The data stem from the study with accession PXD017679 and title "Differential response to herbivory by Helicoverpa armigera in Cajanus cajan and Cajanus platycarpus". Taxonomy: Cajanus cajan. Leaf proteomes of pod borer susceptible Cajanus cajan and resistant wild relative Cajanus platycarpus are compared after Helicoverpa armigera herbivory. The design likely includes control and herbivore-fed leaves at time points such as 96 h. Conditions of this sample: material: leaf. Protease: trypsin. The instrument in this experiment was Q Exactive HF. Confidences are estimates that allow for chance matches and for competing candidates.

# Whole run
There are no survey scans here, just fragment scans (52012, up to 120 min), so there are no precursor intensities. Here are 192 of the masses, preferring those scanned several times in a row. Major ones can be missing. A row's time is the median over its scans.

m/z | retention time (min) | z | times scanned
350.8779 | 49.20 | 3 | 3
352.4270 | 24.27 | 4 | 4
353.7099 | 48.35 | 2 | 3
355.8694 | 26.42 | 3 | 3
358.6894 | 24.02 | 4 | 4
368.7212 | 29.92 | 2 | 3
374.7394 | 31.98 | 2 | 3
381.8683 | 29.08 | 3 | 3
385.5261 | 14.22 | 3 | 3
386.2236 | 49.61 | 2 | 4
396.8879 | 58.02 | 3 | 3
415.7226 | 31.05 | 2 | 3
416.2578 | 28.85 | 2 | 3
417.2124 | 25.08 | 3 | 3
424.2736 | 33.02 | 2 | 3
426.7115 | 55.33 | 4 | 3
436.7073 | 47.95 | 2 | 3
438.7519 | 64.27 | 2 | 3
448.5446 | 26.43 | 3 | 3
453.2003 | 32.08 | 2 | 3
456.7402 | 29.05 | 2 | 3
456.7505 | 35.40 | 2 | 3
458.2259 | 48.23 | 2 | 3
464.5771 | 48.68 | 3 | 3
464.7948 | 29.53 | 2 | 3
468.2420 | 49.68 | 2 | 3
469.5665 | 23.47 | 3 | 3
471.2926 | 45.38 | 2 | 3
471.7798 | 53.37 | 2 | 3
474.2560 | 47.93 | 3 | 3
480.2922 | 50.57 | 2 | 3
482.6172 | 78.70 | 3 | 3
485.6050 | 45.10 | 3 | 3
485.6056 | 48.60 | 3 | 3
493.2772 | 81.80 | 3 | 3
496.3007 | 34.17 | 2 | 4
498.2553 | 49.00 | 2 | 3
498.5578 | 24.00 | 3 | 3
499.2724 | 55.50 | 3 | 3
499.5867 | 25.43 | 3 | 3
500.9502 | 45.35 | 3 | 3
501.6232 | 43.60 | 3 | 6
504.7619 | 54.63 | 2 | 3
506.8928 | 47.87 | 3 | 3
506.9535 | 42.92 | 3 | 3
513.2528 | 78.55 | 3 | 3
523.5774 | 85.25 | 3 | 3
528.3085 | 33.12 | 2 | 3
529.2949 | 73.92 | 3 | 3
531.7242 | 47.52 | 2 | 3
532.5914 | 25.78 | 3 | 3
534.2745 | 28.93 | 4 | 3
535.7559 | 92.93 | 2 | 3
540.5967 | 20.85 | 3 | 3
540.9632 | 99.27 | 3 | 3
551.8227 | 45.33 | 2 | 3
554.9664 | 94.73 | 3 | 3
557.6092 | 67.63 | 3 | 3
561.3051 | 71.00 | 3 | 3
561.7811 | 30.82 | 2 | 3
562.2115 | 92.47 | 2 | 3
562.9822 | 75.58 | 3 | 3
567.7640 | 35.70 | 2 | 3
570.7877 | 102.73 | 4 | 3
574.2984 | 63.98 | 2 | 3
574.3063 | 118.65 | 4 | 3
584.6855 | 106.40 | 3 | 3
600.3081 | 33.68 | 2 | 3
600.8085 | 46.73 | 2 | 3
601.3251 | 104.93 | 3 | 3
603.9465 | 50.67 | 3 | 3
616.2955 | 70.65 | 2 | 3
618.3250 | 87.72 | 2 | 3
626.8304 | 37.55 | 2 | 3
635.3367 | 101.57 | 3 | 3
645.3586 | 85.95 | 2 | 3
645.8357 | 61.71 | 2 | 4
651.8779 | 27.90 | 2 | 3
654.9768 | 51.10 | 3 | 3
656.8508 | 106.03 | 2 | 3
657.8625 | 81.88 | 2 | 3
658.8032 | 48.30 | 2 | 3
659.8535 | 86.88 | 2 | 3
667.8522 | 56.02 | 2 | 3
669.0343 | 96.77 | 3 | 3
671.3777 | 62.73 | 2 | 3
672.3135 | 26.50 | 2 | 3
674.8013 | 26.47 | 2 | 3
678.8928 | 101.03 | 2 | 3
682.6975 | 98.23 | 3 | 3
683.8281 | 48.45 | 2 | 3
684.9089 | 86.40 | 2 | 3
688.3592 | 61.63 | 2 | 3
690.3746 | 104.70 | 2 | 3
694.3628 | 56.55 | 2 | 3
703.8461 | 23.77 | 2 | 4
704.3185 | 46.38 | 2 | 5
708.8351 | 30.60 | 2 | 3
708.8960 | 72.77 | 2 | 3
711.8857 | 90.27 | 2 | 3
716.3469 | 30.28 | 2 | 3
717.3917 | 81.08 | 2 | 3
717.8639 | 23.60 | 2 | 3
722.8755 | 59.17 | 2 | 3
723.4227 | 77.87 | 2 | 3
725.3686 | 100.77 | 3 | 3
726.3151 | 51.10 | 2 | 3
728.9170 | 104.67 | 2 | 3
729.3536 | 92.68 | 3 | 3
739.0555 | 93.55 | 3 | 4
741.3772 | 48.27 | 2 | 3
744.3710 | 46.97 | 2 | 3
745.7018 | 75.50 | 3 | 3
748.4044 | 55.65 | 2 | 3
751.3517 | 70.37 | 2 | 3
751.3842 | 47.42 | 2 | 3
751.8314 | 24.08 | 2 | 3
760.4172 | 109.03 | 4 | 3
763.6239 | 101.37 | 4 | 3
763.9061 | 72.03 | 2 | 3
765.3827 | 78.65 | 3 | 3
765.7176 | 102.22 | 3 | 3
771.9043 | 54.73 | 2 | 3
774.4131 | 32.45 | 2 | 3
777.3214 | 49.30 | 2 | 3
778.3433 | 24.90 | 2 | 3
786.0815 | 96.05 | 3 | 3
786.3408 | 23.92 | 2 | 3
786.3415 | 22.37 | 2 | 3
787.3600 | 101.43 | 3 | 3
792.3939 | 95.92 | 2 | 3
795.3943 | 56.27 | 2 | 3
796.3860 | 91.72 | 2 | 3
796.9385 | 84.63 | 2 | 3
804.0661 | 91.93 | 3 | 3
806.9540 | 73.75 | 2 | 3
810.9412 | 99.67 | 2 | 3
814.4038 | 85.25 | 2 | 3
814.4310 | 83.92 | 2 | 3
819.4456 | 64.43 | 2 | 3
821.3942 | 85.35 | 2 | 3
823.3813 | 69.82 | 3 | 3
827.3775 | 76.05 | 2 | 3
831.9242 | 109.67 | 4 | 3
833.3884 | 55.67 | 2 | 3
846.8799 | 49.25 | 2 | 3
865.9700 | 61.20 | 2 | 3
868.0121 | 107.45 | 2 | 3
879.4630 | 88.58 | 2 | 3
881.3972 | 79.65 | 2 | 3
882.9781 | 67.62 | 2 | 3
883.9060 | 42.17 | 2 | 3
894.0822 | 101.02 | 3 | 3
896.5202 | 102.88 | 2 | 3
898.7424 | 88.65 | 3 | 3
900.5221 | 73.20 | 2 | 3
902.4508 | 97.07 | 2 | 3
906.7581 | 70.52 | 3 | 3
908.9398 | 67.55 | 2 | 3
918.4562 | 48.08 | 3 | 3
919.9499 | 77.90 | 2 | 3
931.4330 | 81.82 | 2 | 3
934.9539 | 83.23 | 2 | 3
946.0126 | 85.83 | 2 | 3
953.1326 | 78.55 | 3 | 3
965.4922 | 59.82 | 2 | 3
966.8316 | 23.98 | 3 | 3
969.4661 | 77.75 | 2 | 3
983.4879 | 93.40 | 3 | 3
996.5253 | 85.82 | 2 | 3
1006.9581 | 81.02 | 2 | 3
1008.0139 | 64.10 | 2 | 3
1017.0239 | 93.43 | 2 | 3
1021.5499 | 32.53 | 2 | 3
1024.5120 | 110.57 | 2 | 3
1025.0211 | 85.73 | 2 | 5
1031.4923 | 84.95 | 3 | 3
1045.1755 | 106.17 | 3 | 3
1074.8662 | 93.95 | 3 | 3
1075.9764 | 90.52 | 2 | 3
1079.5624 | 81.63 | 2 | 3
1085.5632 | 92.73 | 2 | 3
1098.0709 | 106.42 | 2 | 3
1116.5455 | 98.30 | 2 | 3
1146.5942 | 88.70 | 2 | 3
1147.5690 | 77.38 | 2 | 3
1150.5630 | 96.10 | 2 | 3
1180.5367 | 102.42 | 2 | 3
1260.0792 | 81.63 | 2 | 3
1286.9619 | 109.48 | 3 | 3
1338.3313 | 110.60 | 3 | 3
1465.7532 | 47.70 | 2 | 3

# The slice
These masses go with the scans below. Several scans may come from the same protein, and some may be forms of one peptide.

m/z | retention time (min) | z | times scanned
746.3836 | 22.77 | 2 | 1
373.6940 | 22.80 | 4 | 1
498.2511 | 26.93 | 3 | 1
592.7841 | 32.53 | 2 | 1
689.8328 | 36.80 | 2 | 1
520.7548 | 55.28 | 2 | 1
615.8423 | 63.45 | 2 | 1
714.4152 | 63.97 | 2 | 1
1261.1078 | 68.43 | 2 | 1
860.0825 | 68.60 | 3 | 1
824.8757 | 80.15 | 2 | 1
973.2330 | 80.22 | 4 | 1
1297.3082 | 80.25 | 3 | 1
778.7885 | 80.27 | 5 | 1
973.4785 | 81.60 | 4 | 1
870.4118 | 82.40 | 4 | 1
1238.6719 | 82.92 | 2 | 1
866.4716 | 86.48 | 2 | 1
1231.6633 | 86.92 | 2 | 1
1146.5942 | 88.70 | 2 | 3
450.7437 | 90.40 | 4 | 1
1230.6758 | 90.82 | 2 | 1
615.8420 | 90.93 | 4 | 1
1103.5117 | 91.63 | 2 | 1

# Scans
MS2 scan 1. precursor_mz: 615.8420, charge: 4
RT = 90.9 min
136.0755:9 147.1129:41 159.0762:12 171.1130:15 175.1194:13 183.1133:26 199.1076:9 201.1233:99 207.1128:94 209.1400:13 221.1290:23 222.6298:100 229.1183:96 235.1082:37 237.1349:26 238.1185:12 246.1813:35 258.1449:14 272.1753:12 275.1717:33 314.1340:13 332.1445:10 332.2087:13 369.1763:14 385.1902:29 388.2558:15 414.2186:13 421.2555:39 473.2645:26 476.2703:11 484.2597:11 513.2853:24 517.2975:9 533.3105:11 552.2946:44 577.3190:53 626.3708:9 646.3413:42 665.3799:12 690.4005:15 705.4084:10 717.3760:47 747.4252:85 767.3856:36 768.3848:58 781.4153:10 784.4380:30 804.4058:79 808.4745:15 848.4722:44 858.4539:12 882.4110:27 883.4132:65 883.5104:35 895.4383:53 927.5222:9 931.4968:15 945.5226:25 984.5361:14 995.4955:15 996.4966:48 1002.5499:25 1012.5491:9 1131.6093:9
Proposed sequence: VETGVLKPGMVVTFGPTGLTTEVK (0.99)
Source protein: Elongation factor 1-alpha (KK1_017875, A0A151T8E7)
Fragment matches: 147.1129 = y(1), 201.1233 = a(2), 229.1183 = b(2), 246.1813 = y(2), 258.1449 = TGV internal, 314.1340 = TTE-H2O internal, 332.1445 = TTE internal, 369.1763 = b(4)-H2O, 385.1902 = PGMV internal, 414.2186 = KPGM internal, 473.2645 = y(9)²⁺, 476.2703 = y(4), 484.2597 = PGMVV internal, 577.3190 = y(5), 690.4005 = y(6), 747.4252 = y(7), 781.4153 = y(15)-H2O²⁺, 848.4722 = y(8), 858.4539 = y(17)-H2O²⁺, 927.5222 = y(9)-H2O, 945.5226 = y(9), 984.5361 = y(10)-H2O, 1002.5499 = y(10), 1012.5491 = b(10), 1131.6093 = y(11)-H2O
Probable second peptide in the scan: HVLAMLDDFSAEELGAK/3 at m/z 615.97, with 237.1349 = b(2), 275.1717 = y(3), 388.2558 = y(4), 421.2555 = b(4), 517.2975 = y(5), 552.2946 = b(5), 646.3413 = y(6), 665.3799 = b(6), 717.3760 = y(7), 804.4058 = y(8), 895.4383 = b(8)

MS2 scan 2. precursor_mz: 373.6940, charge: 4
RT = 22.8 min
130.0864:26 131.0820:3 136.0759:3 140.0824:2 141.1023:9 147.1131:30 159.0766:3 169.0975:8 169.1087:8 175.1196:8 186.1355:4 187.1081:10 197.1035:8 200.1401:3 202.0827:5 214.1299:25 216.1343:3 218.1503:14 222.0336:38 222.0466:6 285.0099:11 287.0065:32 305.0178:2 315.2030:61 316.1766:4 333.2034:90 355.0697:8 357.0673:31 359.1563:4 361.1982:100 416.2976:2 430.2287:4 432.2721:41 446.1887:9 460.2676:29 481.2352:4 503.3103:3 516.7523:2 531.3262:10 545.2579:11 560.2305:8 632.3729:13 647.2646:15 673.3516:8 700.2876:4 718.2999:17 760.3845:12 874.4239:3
Proposed sequence: RGFVASNSKDDPAK (0.99)
Source protein: Elongation factor 1-alpha (KK1_017875, A0A151T8E7)
Fragment matches: 130.0864 = y(1)-NH3, 131.0820 = AS-CO internal, 141.1023 = PA-CO internal, 147.1131 = y(1), 159.0766 = AS internal, 169.0975 = PA internal, 186.1355 = a(2), 197.1035 = b(2)-NH3, 200.1401 = y(2)-H2O, 202.0827 = SN internal, 214.1299 = b(2), 216.1343 = SK internal, 218.1503 = y(2), 315.2030 = y(3), 333.2034 = a(3), 359.1563 = KDD internal, 361.1982 = b(3), 430.2287 = y(4), 432.2721 = a(4), 446.1887 = SKDD internal, 460.2676 = b(4), 481.2352 = y(9)²⁺, 516.7523 = y(10)²⁺, 545.2579 = y(5), 673.3516 = y(6), 760.3845 = y(7), 874.4239 = y(8)

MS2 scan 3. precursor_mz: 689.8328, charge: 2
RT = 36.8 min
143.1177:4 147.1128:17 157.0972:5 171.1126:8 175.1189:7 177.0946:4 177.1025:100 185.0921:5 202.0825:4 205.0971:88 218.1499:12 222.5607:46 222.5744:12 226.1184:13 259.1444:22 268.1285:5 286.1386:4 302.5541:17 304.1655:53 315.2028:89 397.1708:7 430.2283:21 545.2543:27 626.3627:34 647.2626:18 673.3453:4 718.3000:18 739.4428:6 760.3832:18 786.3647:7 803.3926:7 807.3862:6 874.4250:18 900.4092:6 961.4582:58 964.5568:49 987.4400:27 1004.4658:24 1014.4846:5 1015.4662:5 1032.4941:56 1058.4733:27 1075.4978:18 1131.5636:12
Proposed sequence: unidentified

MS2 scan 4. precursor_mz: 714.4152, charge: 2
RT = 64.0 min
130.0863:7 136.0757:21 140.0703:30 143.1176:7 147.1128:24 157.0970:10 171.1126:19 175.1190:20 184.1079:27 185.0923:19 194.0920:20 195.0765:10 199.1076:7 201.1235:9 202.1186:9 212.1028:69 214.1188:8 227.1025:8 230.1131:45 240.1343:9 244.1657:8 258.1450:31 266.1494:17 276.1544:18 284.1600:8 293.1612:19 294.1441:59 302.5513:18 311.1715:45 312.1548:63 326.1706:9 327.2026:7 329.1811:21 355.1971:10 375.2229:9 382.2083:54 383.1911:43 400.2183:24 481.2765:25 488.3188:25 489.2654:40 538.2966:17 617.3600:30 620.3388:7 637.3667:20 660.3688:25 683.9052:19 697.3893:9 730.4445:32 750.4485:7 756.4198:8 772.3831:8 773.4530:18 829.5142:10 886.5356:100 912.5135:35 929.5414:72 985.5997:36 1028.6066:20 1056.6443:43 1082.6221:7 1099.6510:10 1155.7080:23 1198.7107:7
Proposed sequence: QTVAVGVIK[+43.0058]NVEK (0.90)
Source protein: Elongation factor 1-alpha (KK1_017875, A0A151T8E7)
Fragment matches: 130.0863 = y(1)-NH3, 143.1176 = VA-CO internal, 147.1128 = y(1), 157.0970 = VG internal, 171.1126 = VA internal, 201.1235 = TV internal, 202.1186 = a(2), 212.1028 = b(2)-H2O, 214.1188 = NV internal, 230.1131 = b(2), 258.1450 = y(2)-H2O, 276.1544 = y(2), 311.1715 = b(3)-H2O, 312.1548 = b(3)-NH3, 327.2026 = VAVG internal, 329.1811 = b(3), 375.2229 = y(3), 382.2083 = b(4)-H2O, 383.1911 = b(4)-NH3, 400.2183 = b(4), 481.2765 = b(5)-H2O, 489.2654 = y(4), 538.2966 = b(6)-H2O, 637.3667 = b(7)-H2O, 660.3688 = y(5), 750.4485 = b(8)-H2O, 756.4198 = y(6)-NH3, 773.4530 = y(6), 912.5135 = y(8)-NH3, 929.5414 = y(8), 1028.6066 = y(9), 1082.6221 = y(10)-NH3, 1099.6510 = y(10), 1198.7107 = y(11)

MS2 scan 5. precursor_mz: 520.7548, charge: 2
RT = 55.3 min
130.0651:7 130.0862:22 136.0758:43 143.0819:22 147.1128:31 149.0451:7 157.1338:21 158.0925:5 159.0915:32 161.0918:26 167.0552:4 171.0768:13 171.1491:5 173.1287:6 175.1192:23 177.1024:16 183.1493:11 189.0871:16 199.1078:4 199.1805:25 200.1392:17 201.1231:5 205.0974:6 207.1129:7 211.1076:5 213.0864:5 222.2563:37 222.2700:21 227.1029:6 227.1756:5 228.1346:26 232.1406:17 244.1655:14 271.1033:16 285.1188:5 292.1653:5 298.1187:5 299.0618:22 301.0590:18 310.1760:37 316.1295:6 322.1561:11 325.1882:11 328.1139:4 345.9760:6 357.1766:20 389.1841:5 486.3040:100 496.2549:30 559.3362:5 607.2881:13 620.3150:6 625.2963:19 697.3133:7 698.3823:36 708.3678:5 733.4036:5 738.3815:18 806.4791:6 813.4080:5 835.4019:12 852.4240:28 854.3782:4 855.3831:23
Proposed sequence: no reliable match

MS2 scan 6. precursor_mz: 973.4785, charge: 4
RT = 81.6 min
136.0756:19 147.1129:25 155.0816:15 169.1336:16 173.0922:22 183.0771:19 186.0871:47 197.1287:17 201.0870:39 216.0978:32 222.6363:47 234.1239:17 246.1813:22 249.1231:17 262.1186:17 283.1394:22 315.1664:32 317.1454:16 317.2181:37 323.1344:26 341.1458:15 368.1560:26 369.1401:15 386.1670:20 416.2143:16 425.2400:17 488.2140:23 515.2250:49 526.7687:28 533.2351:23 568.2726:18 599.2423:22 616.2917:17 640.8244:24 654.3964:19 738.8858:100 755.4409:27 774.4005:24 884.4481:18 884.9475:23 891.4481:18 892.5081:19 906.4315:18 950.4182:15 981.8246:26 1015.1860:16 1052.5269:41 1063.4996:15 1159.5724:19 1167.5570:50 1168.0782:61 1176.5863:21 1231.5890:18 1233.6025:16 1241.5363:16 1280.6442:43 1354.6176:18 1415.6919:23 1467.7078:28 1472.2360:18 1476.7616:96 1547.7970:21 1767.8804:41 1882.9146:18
Proposed sequence: EAANFTSQVIIMNHPGQIGN[+0.9840]GYAPVLDC[+57.0215]HTSHIAVK (0.90)
Source protein: Elongation factor 1-alpha (KK1_017875, A0A151T8E7)
Fragment matches: 136.0756 = immonium Y, 147.1129 = y(1), 155.0816 = PG internal, 169.1336 = PV-CO internal, 173.0922 = a(2), 183.0771 = b(2)-H2O, 186.0871 = AN internal, 197.1287 = PV internal, 201.0870 = b(2), 216.0978 = SQ internal, 234.1239 = NF-CO internal, 246.1813 = y(2), 249.1231 = FT internal, 262.1186 = NF internal, 283.1394 = PGQ internal, 315.1664 = SQV internal, 317.1454 = TSQ internal, 317.2181 = y(3), 368.1560 = b(4)-H2O, 369.1401 = b(4)-NH3, 386.1670 = b(4), 416.2143 = TSQV internal, 425.2400 = PVLD internal, 488.2140 = VLDC[+57.0215] internal, 515.2250 = b(5)-H2O, 526.7687 = y(9)²⁺, 533.2351 = b(5), 568.2726 = PGQIGN[+0.9840] internal, 640.8244 = y(11)²⁺, 654.3964 = y(6), 738.8858 = y(13)²⁺, 755.4409 = y(7), 774.4005 = y(14)²⁺, 884.4481 = y(16)²⁺, 884.9475 = y(16)²⁺ M+1, 892.5081 = y(8), 906.4315 = y(25)³⁺, 981.8246 = y(27)³⁺, 1052.5269 = y(9), 1159.5724 = y(22)-NH3²⁺, 1167.5570 = y(10), 1168.0782 = y(22)²⁺, 1280.6442 = y(11), 1415.6919 = y(26)²⁺, 1472.2360 = y(27)²⁺, 1476.7616 = y(13), 1547.7970 = y(14), 1767.8804 = y(16), 1882.9146 = y(17)

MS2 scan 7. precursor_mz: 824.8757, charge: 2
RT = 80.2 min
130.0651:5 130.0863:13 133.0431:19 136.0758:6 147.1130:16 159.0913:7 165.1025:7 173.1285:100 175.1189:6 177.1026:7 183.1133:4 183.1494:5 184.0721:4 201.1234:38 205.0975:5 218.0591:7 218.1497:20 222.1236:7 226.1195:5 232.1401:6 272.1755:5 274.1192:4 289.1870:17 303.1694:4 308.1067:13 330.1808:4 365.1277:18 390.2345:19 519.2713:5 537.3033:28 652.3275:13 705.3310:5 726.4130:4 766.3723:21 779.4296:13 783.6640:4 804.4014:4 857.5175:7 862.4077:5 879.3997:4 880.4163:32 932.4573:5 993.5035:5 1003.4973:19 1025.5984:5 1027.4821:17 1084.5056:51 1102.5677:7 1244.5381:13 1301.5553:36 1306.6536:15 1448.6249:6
Proposed sequence: SIFGC[+57.0215]GFNNDFTAAK (0.99)
Source protein: Aspartic proteinase nepenthesin-2 (KK1_018307, A0A151T9L5)
Fragment matches: 130.0863 = y(1)-NH3, 133.0431 = immonium C(cam), 147.1130 = y(1), 173.1285 = a(2), 177.1026 = FG-CO internal, 183.1133 = b(2)-H2O, 201.1234 = b(2), 205.0975 = FG internal, 218.0591 = GC[+57.0215] internal, 218.1497 = y(2), 289.1870 = y(3), 330.1808 = b(3)-H2O, 365.1277 = FGC[+57.0215] internal, 390.2345 = y(4), 537.3033 = y(5), 652.3275 = y(6), 766.3723 = y(7), 862.4077 = y(8)-H2O, 880.4163 = y(8), 1027.4821 = y(9), 1084.5056 = y(10), 1244.5381 = y(11), 1301.5553 = y(12), 1448.6249 = y(13)

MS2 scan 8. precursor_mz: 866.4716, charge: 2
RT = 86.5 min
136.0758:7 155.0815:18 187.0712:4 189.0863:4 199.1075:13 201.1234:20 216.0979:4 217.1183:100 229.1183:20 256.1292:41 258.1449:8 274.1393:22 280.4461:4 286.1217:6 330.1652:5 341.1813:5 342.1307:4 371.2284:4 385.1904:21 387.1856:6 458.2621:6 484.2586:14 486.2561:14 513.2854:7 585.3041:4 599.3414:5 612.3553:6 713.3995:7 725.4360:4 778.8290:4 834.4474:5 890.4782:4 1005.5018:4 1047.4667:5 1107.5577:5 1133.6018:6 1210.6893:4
Against scan 1, the neutral mass is about 728.41 Da lighter. The peaks in common include that scan's b(2). Shifted by that mass: that scan's y(9) to 217.1183 (y(2) here), y(10) to 274.1393 (y(3) here).
Proposed sequence: VETGVLKPGMVVTFGPT (0.99)
Source protein: Elongation factor 1-alpha (KK1_017875, A0A151T8E7)
Fragment matches: 155.0815 = PG internal, 199.1075 = y(2)-H2O, 201.1234 = a(2), 217.1183 = y(2), 229.1183 = b(2), 256.1292 = y(3)-H2O, 258.1449 = TGV internal, 274.1393 = y(3), 286.1217 = PGM internal, 330.1652 = b(3), 371.2284 = TGVL internal, 385.1904 = PGMV internal, 387.1856 = b(4), 458.2621 = a(5), 484.2586 = PGMVV internal, 486.2561 = b(5), 585.3041 = PGMVVT internal, 599.3414 = b(6), 1005.5018 = y(10), 1133.6018 = y(11), 1210.6893 = b(12)

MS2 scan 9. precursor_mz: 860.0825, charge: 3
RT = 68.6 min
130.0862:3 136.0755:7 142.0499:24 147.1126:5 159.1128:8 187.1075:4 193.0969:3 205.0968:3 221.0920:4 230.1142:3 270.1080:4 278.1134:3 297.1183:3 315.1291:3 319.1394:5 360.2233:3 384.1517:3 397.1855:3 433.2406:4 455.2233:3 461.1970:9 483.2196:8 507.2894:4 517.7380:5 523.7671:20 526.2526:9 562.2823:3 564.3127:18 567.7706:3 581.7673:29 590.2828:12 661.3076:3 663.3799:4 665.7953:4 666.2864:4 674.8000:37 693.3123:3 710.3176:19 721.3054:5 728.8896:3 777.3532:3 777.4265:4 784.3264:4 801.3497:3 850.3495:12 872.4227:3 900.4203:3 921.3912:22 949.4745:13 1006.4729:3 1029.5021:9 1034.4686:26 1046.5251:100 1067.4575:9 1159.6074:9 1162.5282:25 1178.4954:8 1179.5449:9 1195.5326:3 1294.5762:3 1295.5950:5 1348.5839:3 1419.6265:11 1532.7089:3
Proposed sequence: SVEMHHEALQE[+57.0215]ALPGDNVGFNVK (0.90)
Source protein: Elongation factor 1-alpha (KK1_017875, A0A151T8E7)
Fragment matches: 130.0862 = y(1)-NH3, 147.1126 = y(1), 159.1128 = a(2), 187.1075 = b(2), 205.0968 = GF internal, 270.1080 = PGD internal, 297.1183 = QE[+57.0215]-H2O internal, 315.1291 = QE[+57.0215] internal, 319.1394 = GFN internal, 360.2233 = y(3), 384.1517 = PGDN internal, 461.1970 = b(8)²⁺, 483.2196 = PGDNV internal, 507.2894 = y(4), 517.7380 = b(9)²⁺, 523.7671 = y(10)²⁺, 564.3127 = y(5), 581.7673 = b(10)²⁺, 663.3799 = y(6), 665.7953 = b(11)-H2O²⁺, 666.2864 = b(11)-NH3²⁺, 674.8000 = b(11)²⁺, 693.3123 = a(6), 710.3176 = b(12)²⁺, 721.3054 = b(6), 777.4265 = y(7), 850.3495 = b(7), 921.3912 = b(8), 949.4745 = y(9), 1006.4729 = a(9), 1029.5021 = y(10)-NH3, 1034.4686 = b(9), 1046.5251 = y(10), 1159.6074 = y(11), 1162.5282 = b(10), 1348.5839 = b(11), 1419.6265 = b(12), 1532.7089 = b(13)

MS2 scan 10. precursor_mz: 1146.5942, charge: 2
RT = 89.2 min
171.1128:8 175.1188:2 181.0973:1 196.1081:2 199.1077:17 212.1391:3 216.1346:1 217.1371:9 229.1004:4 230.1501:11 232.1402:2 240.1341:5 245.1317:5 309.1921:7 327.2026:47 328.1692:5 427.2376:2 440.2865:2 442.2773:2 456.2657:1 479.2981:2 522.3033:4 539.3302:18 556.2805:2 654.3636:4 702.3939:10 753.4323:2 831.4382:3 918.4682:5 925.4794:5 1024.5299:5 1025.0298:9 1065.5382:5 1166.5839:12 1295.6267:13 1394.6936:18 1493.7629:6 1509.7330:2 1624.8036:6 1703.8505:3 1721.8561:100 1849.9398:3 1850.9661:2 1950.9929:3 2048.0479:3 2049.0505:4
Proposed sequence: MIPTKPMVVETFSEYPPLGR (0.99)
Source protein: a variant or close relative of Elongation factor 1-alpha (KK1_017875, A0A151T8E7)
Fragment matches: 171.1128 = LG internal, 175.1188 = y(1), 181.0973 = PT-H2O internal, 199.1077 = PT internal, 212.1391 = TK-H2O internal, 217.1371 = a(2), 229.1004 = PM internal, 230.1501 = TK internal, 232.1402 = y(2), 245.1317 = b(2), 309.1921 = PTK-H2O internal, 327.2026 = PTK internal, 328.1692 = PMV internal, 427.2376 = PMVV internal, 440.2865 = IPTK internal, 442.2773 = y(4), 456.2657 = KPMV internal, 522.3033 = y(5)-NH3, 539.3302 = y(5), 556.2805 = PMVVE internal, 654.3636 = PTKPMV internal, 702.3939 = y(6), 831.4382 = y(7), 918.4682 = y(8), 925.4794 = y(16)²⁺, 1024.5299 = y(18)²⁺, 1025.0298 = y(18)²⁺ M+1, 1065.5382 = y(9), 1166.5839 = y(10), 1295.6267 = y(11), 1394.6936 = y(12), 1493.7629 = y(13), 1624.8036 = y(14), 1703.8505 = y(15)-H2O, 1721.8561 = y(15), 1849.9398 = y(16), 1950.9929 = y(17), 2048.0479 = y(18), 2049.0505 = y(18) M+1

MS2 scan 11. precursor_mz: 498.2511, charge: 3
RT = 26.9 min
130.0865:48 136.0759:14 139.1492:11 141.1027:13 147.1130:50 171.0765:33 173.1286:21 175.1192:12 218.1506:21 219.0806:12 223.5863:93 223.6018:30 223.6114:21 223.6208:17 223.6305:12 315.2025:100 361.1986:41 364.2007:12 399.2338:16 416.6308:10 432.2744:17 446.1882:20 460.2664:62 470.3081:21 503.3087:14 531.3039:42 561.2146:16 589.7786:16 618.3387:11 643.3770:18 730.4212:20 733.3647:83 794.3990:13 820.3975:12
Relative to scan 2, this peptide measures about 0.98 Da heavier. Recurring here: scan 2's b(3), b(4), y(1), y(2) and y(3).
Proposed sequence: RGFVASN[+0.9840]SKDDPAK (0.99)
Source protein: Elongation factor 1-alpha (KK1_017875, A0A151T8E7)
Fragment matches: 130.0865 = y(1)-NH3, 147.1130 = y(1), 218.1506 = y(2), 315.2025 = y(3), 361.1986 = b(3), 432.2744 = a(4), 446.1882 = N[+0.9840]SKD internal, 460.2664 = b(4), 503.3087 = a(5), 531.3039 = b(5), 589.7786 = b(11)²⁺, 618.3387 = b(6), 733.3647 = b(7), 820.3975 = b(8)

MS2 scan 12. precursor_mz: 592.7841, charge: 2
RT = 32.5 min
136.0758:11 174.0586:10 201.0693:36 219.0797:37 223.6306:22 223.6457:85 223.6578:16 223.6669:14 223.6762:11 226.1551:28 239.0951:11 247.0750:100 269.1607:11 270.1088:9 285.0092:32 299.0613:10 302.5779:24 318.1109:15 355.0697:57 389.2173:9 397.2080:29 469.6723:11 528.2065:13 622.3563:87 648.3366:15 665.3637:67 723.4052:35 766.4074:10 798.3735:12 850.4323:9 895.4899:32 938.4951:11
Proposed sequence: MDATTPK[+43.0058]YSK (0.90)
Source protein: Elongation factor 1-alpha (KK1_017875, A0A151T8E7)
Fragment matches: 136.0758 = immonium Y, 219.0797 = a(2), 247.0750 = b(2), 318.1109 = b(3), 397.2080 = y(3), 648.3366 = y(5)-NH3, 665.3637 = y(5), 766.4074 = y(6), 850.4323 = y(7)-NH3, 938.4951 = y(8)

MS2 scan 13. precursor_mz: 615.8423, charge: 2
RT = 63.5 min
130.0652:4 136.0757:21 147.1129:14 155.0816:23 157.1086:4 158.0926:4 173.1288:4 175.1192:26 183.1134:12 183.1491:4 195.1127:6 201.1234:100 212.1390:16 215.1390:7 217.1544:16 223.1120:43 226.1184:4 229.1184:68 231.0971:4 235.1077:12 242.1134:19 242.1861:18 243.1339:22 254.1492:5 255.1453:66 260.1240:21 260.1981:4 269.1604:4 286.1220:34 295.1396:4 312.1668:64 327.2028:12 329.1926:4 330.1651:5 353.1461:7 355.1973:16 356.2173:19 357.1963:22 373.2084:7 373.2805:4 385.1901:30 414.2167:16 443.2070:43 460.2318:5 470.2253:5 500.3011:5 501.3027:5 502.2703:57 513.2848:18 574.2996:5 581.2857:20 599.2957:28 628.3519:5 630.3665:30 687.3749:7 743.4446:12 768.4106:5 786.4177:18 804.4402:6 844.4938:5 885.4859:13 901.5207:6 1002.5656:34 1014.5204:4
Proposed sequence: VETGTLKPGMVV (0.99)
Source protein: a variant or close relative of Elongation factor 1-alpha (KK1_017875, A0A151T8E7)
Fragment matches: 201.1234 = a(2), 217.1544 = y(2), 229.1184 = b(2), 242.1134 = TGT-H2O internal, 260.1240 = TGT internal, 286.1220 = PGM internal, 330.1651 = b(3), 373.2084 = TGTL internal, 385.1901 = PGMV internal, 414.2167 = KPGM internal, 470.2253 = b(5)-H2O, 502.2703 = y(5), 630.3665 = y(6), 743.4446 = y(7), 844.4938 = y(8), 901.5207 = y(9), 1002.5656 = y(10), 1014.5204 = b(10)

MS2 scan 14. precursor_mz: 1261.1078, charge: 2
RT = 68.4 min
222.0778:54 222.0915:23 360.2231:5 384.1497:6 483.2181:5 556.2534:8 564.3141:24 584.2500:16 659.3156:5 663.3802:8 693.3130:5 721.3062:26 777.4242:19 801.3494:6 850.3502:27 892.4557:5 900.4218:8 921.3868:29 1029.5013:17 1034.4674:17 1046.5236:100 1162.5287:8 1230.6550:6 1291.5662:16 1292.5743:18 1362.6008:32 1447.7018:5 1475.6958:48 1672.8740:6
Relative to scan 9, the neutral mass is about 57.02 Da lighter. Recurring here: that scan's b(8), b(9), b(10), y(3), y(5), y(6), y(7) and y(10). Moved by the same mass: scan 9's b(11) to 1291.5662, b(12) to 1362.6008, b(13) to 1475.6958, y(9) to 892.4557 (y(8) here).
Proposed sequence: SVEMHHEALQEALPGDNVGFNVK (0.99)
Source protein: Elongation factor 1-alpha (KK1_017875, A0A151T8E7)
Fragment matches: 360.2231 = y(3), 384.1497 = PGDN internal, 483.2181 = PGDNV internal, 556.2534 = a(5), 564.3141 = y(5), 584.2500 = b(5), 663.3802 = y(6), 693.3130 = a(6), 721.3062 = b(6), 777.4242 = y(7), 850.3502 = b(7), 892.4557 = y(8), 921.3868 = b(8), 1029.5013 = y(10)-NH3, 1034.4674 = b(9), 1046.5236 = y(10), 1162.5287 = b(10), 1230.6550 = y(12), 1291.5662 = b(11), 1292.5743 = b(11) M+1, 1362.6008 = b(12), 1447.7018 = a(13), 1475.6958 = b(13)

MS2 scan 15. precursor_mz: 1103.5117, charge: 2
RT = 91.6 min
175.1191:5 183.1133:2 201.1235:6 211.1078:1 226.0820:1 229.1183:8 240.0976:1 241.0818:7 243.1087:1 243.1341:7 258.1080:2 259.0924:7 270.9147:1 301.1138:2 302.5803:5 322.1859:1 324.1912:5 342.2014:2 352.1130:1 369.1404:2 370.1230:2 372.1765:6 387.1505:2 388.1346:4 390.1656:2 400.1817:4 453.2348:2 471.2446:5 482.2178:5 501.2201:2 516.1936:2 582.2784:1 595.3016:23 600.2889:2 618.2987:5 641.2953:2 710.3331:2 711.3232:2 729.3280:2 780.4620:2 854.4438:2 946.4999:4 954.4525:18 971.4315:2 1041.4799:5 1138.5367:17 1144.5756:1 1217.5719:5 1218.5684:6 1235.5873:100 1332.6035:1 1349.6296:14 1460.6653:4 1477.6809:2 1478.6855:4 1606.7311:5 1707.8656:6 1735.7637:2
Proposed sequence: EVIEEEQNPPSPFDLC[+57.0215]FR (0.99)
Source protein: Aspartic proteinase nepenthesin-2 (KK1_018307, A0A151T9L5)
Fragment matches: 175.1191 = y(1), 201.1235 = a(2), 211.1078 = b(2)-H2O, 229.1183 = b(2), 240.0976 = EQ-H2O internal, 241.0818 = EE-H2O internal, 243.1087 = QN internal, 243.1341 = IE internal, 258.1080 = EQ internal, 259.0924 = EE internal, 322.1859 = y(2), 324.1912 = b(3)-H2O, 342.2014 = b(3), 369.1404 = EEQ-H2O internal, 370.1230 = EEE-H2O internal, 372.1765 = IEE internal, 387.1505 = EEQ internal, 388.1346 = EEE internal, 453.2348 = b(4)-H2O, 471.2446 = b(4), 482.2178 = y(3), 501.2201 = IEEE internal, 516.1936 = EEEQ internal, 582.2784 = b(5)-H2O, 595.3016 = y(4), 600.2889 = b(5), 618.2987 = y(10)²⁺, 641.2953 = PPSPFD internal, 710.3331 = y(5), 711.3232 = b(6)-H2O, 729.3280 = b(6), 954.4525 = y(7), 971.4315 = b(8), 1041.4799 = y(8), 1138.5367 = y(9), 1217.5719 = y(10)-H2O, 1218.5684 = y(10)-NH3, 1235.5873 = y(10), 1332.6035 = b(12)-NH3, 1349.6296 = b(12), 1460.6653 = y(12)-NH3, 1477.6809 = y(12), 1478.6855 = b(13)-H2O, 1606.7311 = y(13), 1735.7637 = y(14)

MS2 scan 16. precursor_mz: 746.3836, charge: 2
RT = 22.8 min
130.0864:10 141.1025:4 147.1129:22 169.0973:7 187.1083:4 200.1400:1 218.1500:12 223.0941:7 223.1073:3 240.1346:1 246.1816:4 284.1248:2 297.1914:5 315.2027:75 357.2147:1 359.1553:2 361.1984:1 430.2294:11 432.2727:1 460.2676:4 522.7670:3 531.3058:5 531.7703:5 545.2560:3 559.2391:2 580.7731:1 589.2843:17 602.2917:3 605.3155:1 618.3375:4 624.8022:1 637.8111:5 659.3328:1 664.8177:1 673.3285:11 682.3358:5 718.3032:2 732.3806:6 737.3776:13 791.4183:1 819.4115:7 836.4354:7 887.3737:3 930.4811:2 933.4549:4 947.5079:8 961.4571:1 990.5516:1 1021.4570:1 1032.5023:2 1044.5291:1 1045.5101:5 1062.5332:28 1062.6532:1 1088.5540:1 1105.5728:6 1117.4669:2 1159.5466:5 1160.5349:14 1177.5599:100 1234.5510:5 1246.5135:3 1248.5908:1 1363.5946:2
The same neutral mass as scan 2, at another charge and at about the same time. Recurring here: that scan's b(3), b(4), y(1), y(2), y(3), y(4) and y(5).
Proposed sequence: RGFVASNSKDDPAK (0.99)
Source protein: Elongation factor 1-alpha (KK1_017875, A0A151T8E7)
Fragment matches: 130.0864 = y(1)-NH3, 141.1025 = PA-CO internal, 147.1129 = y(1), 169.0973 = PA internal, 200.1400 = y(2)-H2O, 218.1500 = y(2), 284.1248 = DPA internal, 297.1914 = y(3)-H2O, 315.2027 = y(3), 359.1553 = KDD internal, 361.1984 = b(3), 430.2294 = y(4), 432.2727 = a(4), 460.2676 = b(4), 522.7670 = b(10)-H2O²⁺, 531.3058 = b(5), 531.7703 = b(10)²⁺, 545.2560 = y(5), 580.7731 = b(11)-NH3²⁺, 589.2843 = b(11)²⁺, 618.3375 = b(6), 637.8111 = b(12)²⁺, 664.8177 = b(13)-NH3²⁺, 673.3285 = b(13)²⁺, 732.3806 = b(7), 737.3776 = prec-H2O²⁺, 791.4183 = a(8), 819.4115 = b(8), 930.4811 = b(9)-NH3, 947.5079 = b(9), 961.4571 = y(9), 1032.5023 = y(10), 1044.5291 = b(10)-H2O, 1045.5101 = b(10)-NH3, 1062.5332 = b(10), 1159.5466 = b(11)-H2O, 1160.5349 = b(11)-NH3, 1177.5599 = b(11)

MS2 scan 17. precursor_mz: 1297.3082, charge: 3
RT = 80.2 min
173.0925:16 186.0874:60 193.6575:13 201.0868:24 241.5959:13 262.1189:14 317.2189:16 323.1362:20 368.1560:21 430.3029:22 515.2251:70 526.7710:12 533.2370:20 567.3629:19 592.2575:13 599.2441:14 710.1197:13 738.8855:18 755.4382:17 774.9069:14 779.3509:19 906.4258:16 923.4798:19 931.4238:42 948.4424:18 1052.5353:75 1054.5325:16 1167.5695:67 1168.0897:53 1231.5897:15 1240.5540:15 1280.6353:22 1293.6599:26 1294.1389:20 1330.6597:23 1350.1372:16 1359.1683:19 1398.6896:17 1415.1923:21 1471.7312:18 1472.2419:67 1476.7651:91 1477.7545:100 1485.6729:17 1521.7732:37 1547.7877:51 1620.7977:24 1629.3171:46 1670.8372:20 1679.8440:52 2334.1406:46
Against scan 6, the neutral mass is about 0.98 Da lighter. Shared peaks include scan 6's y(7), y(9), y(9)²⁺, y(10), y(11), y(13), y(13)²⁺ and y(14). Shifted by that mass, divided by the ion's charge: scan 6's y(26)²⁺ to 1415.1923, y(27)²⁺ to 1471.7312.
Proposed sequence: EAANFTSQVIIMNHPGQIGNGYAPVLDC[+57.0215]HTSHIAVK (0.90)
Source protein: Elongation factor 1-alpha (KK1_017875, A0A151T8E7)
Fragment matches: 173.0925 = a(2), 186.0874 = AN internal, 201.0868 = b(2), 262.1189 = NF internal, 317.2189 = y(3), 368.1560 = b(4)-H2O, 430.3029 = y(4), 515.2251 = b(5)-H2O, 526.7710 = y(9)²⁺, 533.2370 = b(5), 567.3629 = y(5), 738.8855 = y(13)²⁺, 755.4382 = y(7), 931.4238 = b(9)-NH3, 948.4424 = b(9), 1052.5353 = y(9), 1167.5695 = y(10), 1280.6353 = y(11), 1350.1372 = y(25)-NH3²⁺, 1415.1923 = y(26)²⁺, 1471.7312 = y(27)²⁺, 1476.7651 = y(13), 1547.7877 = y(14), 1670.8372 = y(31)-NH3²⁺, 2334.1406 = y(22)

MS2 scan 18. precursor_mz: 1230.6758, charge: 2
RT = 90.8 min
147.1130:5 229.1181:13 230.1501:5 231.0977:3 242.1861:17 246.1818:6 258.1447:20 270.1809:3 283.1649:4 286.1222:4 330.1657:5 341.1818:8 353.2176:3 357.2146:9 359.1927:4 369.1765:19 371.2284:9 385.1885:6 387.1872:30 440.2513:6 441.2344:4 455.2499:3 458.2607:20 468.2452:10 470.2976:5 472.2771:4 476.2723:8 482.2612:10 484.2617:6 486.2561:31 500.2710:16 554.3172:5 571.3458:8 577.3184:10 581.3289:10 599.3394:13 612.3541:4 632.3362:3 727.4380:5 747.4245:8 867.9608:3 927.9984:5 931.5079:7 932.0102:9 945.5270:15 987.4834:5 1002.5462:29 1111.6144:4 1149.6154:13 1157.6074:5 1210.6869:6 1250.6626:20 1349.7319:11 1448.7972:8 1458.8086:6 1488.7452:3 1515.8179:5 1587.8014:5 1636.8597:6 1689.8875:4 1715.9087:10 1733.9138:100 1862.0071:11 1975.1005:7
Same neutral mass as scan 1, at another charge and at about the same time. The peaks in common include scan 1's b(2), y(1), y(2), y(4), y(5), y(7), y(9) and y(10).
Proposed sequence: VETGVLKPGMVVTFGPTGLTTEVK (0.99)
Source protein: Elongation factor 1-alpha (KK1_017875, A0A151T8E7)
Fragment matches: 147.1130 = y(1), 229.1181 = b(2), 231.0977 = ET internal, 242.1861 = LK internal, 246.1818 = y(2), 258.1447 = TGV internal, 270.1809 = GVL internal, 286.1222 = PGM internal, 330.1657 = b(3), 357.2146 = y(3)-H2O, 359.1927 = a(4), 369.1765 = b(4)-H2O, 371.2284 = TGVL internal, 385.1885 = PGMV internal, 387.1872 = b(4), 458.2607 = y(4)-H2O, 468.2452 = b(5)-H2O, 476.2723 = y(4), 484.2617 = PGMVV internal, 486.2561 = b(5), 571.3458 = a(6), 577.3184 = y(5), 581.3289 = b(6)-H2O, 599.3394 = b(6), 727.4380 = b(7), 747.4245 = y(7), 931.5079 = y(18)²⁺, 932.0102 = y(18)²⁺ M+1, 945.5270 = y(9), 1002.5462 = y(10), 1111.6144 = b(11), 1149.6154 = y(11), 1210.6869 = b(12), 1250.6626 = y(12), 1349.7319 = y(13), 1448.7972 = y(14), 1458.8086 = b(14), 1515.8179 = b(15), 1636.8597 = y(16), 1715.9087 = y(17)-H2O, 1733.9138 = y(17), 1862.0071 = y(18), 1975.1005 = y(19)

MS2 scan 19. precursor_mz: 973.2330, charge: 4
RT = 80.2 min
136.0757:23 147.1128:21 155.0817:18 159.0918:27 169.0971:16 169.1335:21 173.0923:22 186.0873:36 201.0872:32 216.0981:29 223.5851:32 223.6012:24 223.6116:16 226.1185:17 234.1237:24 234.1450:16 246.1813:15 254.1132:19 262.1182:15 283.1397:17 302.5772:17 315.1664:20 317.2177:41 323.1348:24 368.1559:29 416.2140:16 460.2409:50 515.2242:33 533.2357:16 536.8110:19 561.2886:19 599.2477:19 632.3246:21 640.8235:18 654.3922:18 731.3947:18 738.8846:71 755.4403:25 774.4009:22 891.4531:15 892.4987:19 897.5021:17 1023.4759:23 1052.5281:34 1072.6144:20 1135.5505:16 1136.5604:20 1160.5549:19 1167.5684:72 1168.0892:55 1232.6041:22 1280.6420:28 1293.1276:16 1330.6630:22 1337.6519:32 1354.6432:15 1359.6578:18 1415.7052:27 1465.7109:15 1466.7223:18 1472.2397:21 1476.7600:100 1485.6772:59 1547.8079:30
The same neutral mass as scan 17, in a different charge state and at about the same time. Shared peaks include scan 17's b(5), y(3), y(7), y(9), y(11), y(13), y(13)²⁺ and y(14).
Proposed sequence: EAANFTSQVIIMNHPGQIGNGYAPVLDC[+57.0215]HTSHIAVK (0.90)
Source protein: Elongation factor 1-alpha (KK1_017875, A0A151T8E7)
Fragment matches: 136.0757 = immonium Y, 147.1128 = y(1), 155.0817 = PG internal, 169.0971 = AP internal, 173.0923 = a(2), 186.0873 = AN internal, 201.0872 = b(2), 216.0981 = SQ internal, 234.1237 = NF-CO internal, 246.1813 = y(2), 254.1132 = b(3)-H2O, 262.1182 = NF internal, 283.1397 = PGQ internal, 315.1664 = SQV internal, 317.2177 = y(3), 368.1559 = b(4)-H2O, 416.2140 = TSQV internal, 515.2242 = b(5)-H2O, 533.2357 = b(5), 640.8235 = y(11)²⁺, 654.3922 = y(6), 738.8846 = y(13)²⁺, 755.4403 = y(7), 774.4009 = y(14)²⁺, 892.4987 = y(8), 1052.5281 = y(9), 1280.6420 = y(11), 1293.1276 = y(24)²⁺, 1476.7600 = y(13), 1547.8079 = y(14)

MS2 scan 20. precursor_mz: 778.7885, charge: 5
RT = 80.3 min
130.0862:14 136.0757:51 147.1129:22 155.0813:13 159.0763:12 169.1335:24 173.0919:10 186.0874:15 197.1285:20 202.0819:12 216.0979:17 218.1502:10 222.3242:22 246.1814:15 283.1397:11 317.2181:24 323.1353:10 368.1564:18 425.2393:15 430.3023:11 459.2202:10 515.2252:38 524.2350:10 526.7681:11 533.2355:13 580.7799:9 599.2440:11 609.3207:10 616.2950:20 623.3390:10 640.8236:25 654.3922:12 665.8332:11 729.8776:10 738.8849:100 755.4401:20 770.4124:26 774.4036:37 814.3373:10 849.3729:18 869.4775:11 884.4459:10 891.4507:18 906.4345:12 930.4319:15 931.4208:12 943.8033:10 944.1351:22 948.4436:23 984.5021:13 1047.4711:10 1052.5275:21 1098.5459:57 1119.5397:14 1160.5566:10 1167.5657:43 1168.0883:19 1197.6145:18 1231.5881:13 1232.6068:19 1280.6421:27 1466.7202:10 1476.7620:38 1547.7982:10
The same neutral mass as scan 19, in a different charge state and at about the same time. Recurring here: that scan's y(7), y(9), y(11), y(11)²⁺, y(13), y(13)²⁺, y(14) and y(14)²⁺.
Proposed sequence: EAANFTSQVIIMNHPGQIGNGYAPVLDC[+57.0215]HTSHIAVK (0.90)
Source protein: Elongation factor 1-alpha (KK1_017875, A0A151T8E7)
Fragment matches: 130.0862 = y(1)-NH3, 136.0757 = immonium Y, 147.1129 = y(1), 155.0813 = PG internal, 169.1335 = PV-CO internal, 173.0919 = a(2), 186.0874 = AN internal, 197.1285 = PV internal, 216.0979 = SQ internal, 246.1814 = y(2), 283.1397 = PGQ internal, 317.2181 = y(3), 368.1564 = b(4)-H2O, 425.2393 = PVLD internal, 430.3023 = y(4), 515.2252 = b(5)-H2O, 526.7681 = y(9)²⁺, 533.2355 = b(5), 640.8236 = y(11)²⁺, 654.3922 = y(6), 729.8776 = y(13)-H2O²⁺, 738.8849 = y(13)²⁺, 755.4401 = y(7), 774.4036 = y(14)²⁺, 849.3729 = b(8), 884.4459 = y(16)²⁺, 930.4319 = b(9)-H2O, 931.4208 = b(9)-NH3, 943.8033 = y(26)³⁺, 944.1351 = y(26)³⁺ M+1, 948.4436 = b(9), 1052.5275 = y(9), 1167.5657 = y(10), 1280.6421 = y(11), 1476.7620 = y(13), 1547.7982 = y(14)

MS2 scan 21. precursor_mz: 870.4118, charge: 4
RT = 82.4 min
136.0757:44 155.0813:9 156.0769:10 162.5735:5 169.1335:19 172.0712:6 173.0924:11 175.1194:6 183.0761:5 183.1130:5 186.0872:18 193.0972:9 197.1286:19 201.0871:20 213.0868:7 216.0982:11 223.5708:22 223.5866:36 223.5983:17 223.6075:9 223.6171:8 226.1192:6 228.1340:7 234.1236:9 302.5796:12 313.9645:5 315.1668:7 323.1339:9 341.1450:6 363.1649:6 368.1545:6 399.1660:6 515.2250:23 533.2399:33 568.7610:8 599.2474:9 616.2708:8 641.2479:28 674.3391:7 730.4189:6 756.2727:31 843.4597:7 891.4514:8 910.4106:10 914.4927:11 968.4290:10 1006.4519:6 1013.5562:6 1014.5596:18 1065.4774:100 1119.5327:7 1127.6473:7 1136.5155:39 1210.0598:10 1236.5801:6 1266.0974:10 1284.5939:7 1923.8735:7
Compared with scan 17, this peptide measures about 411.28 Da lighter. Recurring here: that scan's b(2) and b(5). Moved by the same mass: that scan's y(5) to 156.0769 (y(1) here), y(9) to 641.2479 (y(5) here), y(10) to 756.2727 (y(6) here), y(13) to 1065.4774 (y(9) here), y(14) to 1136.5155 (y(10) here).
Proposed sequence: EAANFTSQVIIMNHPGQIGNGYAPVLDC[+57.0215]HTSH (0.90)
Source protein: Elongation factor 1-alpha (KK1_017875, A0A151T8E7)
Fragment matches: 136.0757 = immonium Y, 155.0813 = PG internal, 156.0769 = y(1), 169.1335 = PV-CO internal, 172.0712 = GN internal, 173.0924 = a(2), 183.0761 = b(2)-H2O, 186.0872 = AN internal, 197.1286 = PV internal, 201.0871 = b(2), 216.0982 = SQ internal, 228.1340 = QV internal, 315.1668 = SQV internal, 363.1649 = NFT internal, 368.1545 = b(4)-H2O, 515.2250 = b(5)-H2O, 533.2399 = b(5), 568.7610 = y(10)²⁺, 616.2708 = b(6)-H2O, 641.2479 = y(5), 756.2727 = y(6), 968.4290 = y(8), 1065.4774 = y(9), 1136.5155 = y(10), 1266.0974 = y(23)²⁺

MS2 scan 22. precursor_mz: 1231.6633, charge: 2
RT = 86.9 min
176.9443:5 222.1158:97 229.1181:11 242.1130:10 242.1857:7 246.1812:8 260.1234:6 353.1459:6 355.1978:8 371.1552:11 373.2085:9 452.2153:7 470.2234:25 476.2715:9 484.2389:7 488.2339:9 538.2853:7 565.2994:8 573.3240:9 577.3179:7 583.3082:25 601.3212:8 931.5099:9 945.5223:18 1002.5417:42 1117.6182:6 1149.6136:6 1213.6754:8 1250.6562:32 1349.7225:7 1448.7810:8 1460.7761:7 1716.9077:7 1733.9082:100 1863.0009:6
Relative to scan 13, this peptide measures about 1231.64 Da heavier. Shared peaks include that scan's b(2). Moved by the same mass: that scan's y(2) to 1448.7810 (y(14) here), y(5) to 1733.9082 (y(17) here).
Proposed sequence: VETGTLKPGMVVTFGPTGLTTEVK (0.99)
Source protein: a variant or close relative of Elongation factor 1-alpha (KK1_017875, A0A151T8E7)
Fragment matches: 229.1181 = b(2), 242.1130 = TGT-H2O internal, 242.1857 = LK internal, 246.1812 = y(2), 260.1234 = TGT internal, 373.2085 = TGTL internal, 470.2234 = b(5)-H2O, 476.2715 = y(4), 488.2339 = b(5), 573.3240 = a(6), 577.3179 = y(5), 583.3082 = b(6)-H2O, 601.3212 = b(6), 931.5099 = y(18)²⁺, 945.5223 = y(9), 1002.5417 = y(10), 1117.6182 = y(22)²⁺, 1149.6136 = y(11), 1250.6562 = y(12), 1349.7225 = y(13), 1448.7810 = y(14), 1460.7761 = b(14), 1716.9077 = y(17)-NH3, 1733.9082 = y(17)

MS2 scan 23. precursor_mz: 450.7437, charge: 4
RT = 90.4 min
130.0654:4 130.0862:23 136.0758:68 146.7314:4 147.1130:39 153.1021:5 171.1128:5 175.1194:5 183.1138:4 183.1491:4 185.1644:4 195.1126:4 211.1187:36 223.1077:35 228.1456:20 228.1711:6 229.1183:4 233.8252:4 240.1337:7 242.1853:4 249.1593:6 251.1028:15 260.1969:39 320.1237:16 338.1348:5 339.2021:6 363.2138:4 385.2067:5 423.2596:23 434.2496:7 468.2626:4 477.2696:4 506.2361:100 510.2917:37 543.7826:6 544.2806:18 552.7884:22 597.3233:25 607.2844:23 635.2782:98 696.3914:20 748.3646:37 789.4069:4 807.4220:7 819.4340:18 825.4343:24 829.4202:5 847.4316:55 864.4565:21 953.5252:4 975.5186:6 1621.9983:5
Proposed sequence: ARYDEIVKEVSSYLK (0.99)
Source protein: Elongation factor 1-alpha (KK1_017875, A0A151T8E7)
Fragment matches: 130.0862 = y(1)-NH3, 136.0758 = immonium Y, 147.1130 = y(1), 211.1187 = b(2)-NH3, 223.1077 = SY-CO internal, 228.1456 = b(2), 228.1711 = VK internal, 229.1183 = EV internal, 242.1853 = y(2)-H2O, 251.1028 = SY internal, 260.1969 = y(2), 320.1237 = SSY-H2O internal, 338.1348 = SSY internal, 363.2138 = a(3), 423.2596 = y(3), 468.2626 = y(8)-H2O²⁺, 477.2696 = y(8)²⁺, 506.2361 = b(4), 510.2917 = y(4), 543.7826 = b(9)-H2O²⁺, 552.7884 = b(9)²⁺, 597.3233 = y(5), 607.2844 = a(5), 635.2782 = b(5), 696.3914 = y(6), 748.3646 = b(6), 807.4220 = y(7)-H2O, 819.4340 = a(7), 825.4343 = y(7), 829.4202 = b(7)-H2O, 847.4316 = b(7), 953.5252 = y(8), 975.5186 = b(8)

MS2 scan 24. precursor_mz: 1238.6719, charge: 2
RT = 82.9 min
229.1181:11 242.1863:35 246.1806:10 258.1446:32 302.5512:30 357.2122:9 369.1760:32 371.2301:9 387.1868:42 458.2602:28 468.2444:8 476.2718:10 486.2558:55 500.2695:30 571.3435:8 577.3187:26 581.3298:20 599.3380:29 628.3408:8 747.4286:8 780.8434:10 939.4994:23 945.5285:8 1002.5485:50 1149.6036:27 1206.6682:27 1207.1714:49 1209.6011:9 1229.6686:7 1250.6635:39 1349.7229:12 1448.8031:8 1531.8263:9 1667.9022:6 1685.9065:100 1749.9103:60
Relative to scan 1, this peptide measures about 15.99 Da heavier. Recurring here: scan 1's b(2), y(2), y(4), y(5), y(7), y(9) and y(10).
Proposed sequence: VETGVLKPGM[+15.9949]VVTFGPTGLTTEVK (0.98)
Source protein: Elongation factor 1-alpha (KK1_017875, A0A151T8E7)
Fragment matches: 229.1181 = b(2), 242.1863 = LK internal, 246.1806 = y(2), 258.1446 = TGV internal, 357.2122 = y(3)-H2O, 369.1760 = b(4)-H2O, 371.2301 = TGVL internal, 387.1868 = b(4), 458.2602 = y(4)-H2O, 468.2444 = b(5)-H2O, 476.2718 = y(4), 486.2558 = b(5), 571.3435 = a(6), 577.3187 = y(5), 581.3298 = b(6)-H2O, 599.3380 = b(6), 747.4286 = y(7), 939.4994 = y(18)²⁺, 945.5285 = y(9), 1002.5485 = y(10), 1149.6036 = y(11), 1206.6682 = prec-CH4SO²⁺, 1207.1714 = prec-CH4SO²⁺ M+1, 1229.6686 = prec-H2O²⁺, 1250.6635 = y(12), 1349.7229 = y(13), 1448.8031 = y(14), 1531.8263 = b(15), 1685.9065 = y(17)-CH4SO, 1749.9103 = y(17)

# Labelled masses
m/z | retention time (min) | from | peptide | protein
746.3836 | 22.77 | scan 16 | RGFVASNSKDDPAK | Elongation factor 1-alpha (A0A151T8E7)
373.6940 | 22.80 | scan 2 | RGFVASNSKDDPAK | Elongation factor 1-alpha (A0A151T8E7)
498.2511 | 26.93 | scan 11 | RGFVASN[+0.9840]SKDDPAK | Elongation factor 1-alpha (A0A151T8E7)
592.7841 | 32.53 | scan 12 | MDATTPK[+43.0058]YSK | Elongation factor 1-alpha (A0A151T8E7)
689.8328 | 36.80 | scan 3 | unlabelled | -
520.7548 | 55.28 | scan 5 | unlabelled | -
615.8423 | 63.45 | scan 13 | VETGTLKPGMVV | a variant or close relative of Elongation factor 1-alpha (A0A151T8E7)
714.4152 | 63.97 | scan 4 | QTVAVGVIK[+43.0058]NVEK | Elongation factor 1-alpha (A0A151T8E7)
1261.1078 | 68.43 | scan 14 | SVEMHHEALQEALPGDNVGFNVK | Elongation factor 1-alpha (A0A151T8E7)
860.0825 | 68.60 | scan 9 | SVEMHHEALQE[+57.0215]ALPGDNVGFNVK | Elongation factor 1-alpha (A0A151T8E7)
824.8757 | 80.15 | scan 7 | SIFGC[+57.0215]GFNNDFTAAK | Aspartic proteinase nepenthesin-2 (A0A151T9L5)
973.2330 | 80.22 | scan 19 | EAANFTSQVIIMNHPGQIGNGYAPVLDC[+57.0215]HTSHIAVK | Elongation factor 1-alpha (A0A151T8E7)
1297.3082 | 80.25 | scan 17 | EAANFTSQVIIMNHPGQIGNGYAPVLDC[+57.0215]HTSHIAVK | Elongation factor 1-alpha (A0A151T8E7)
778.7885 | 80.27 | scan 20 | EAANFTSQVIIMNHPGQIGNGYAPVLDC[+57.0215]HTSHIAVK | Elongation factor 1-alpha (A0A151T8E7)
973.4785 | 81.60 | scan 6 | EAANFTSQVIIMNHPGQIGN[+0.9840]GYAPVLDC[+57.0215]HTSHIAVK | Elongation factor 1-alpha (A0A151T8E7)
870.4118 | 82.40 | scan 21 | EAANFTSQVIIMNHPGQIGNGYAPVLDC[+57.0215]HTSH | Elongation factor 1-alpha (A0A151T8E7)
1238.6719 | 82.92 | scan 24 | VETGVLKPGM[+15.9949]VVTFGPTGLTTEVK | Elongation factor 1-alpha (A0A151T8E7)
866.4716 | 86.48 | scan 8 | VETGVLKPGMVVTFGPT | Elongation factor 1-alpha (A0A151T8E7)
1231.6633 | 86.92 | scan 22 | VETGTLKPGMVVTFGPTGLTTEVK | a variant or close relative of Elongation factor 1-alpha (A0A151T8E7)
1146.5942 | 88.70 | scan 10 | MIPTKPMVVETFSEYPPLGR | a variant or close relative of Elongation factor 1-alpha (A0A151T8E7)
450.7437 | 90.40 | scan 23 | ARYDEIVKEVSSYLK | Elongation factor 1-alpha (A0A151T8E7)
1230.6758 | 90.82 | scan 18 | VETGVLKPGMVVTFGPTGLTTEVK | Elongation factor 1-alpha (A0A151T8E7)
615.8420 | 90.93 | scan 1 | VETGVLKPGMVVTFGPTGLTTEVK | Elongation factor 1-alpha (A0A151T8E7)
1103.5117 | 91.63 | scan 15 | EVIEEEQNPPSPFDLC[+57.0215]FR | Aspartic proteinase nepenthesin-2 (A0A151T9L5)

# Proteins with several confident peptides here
- Scans 1, 2, 4, 6, 8, 9, 10, 11, 12, 13, 14, 16, 17, 18, 19, 20, 21, 22, 23 and 24: 12 peptides of Elongation factor 1-alpha (KK1_017875, A0A151T8E7) or of its close relatives.
- Scans 7 and 15: 2 peptides of Aspartic proteinase nepenthesin-2 (KK1_018307, A0A151T9L5). These scans cover residues 201-215 and 335-352 of its 432 residues.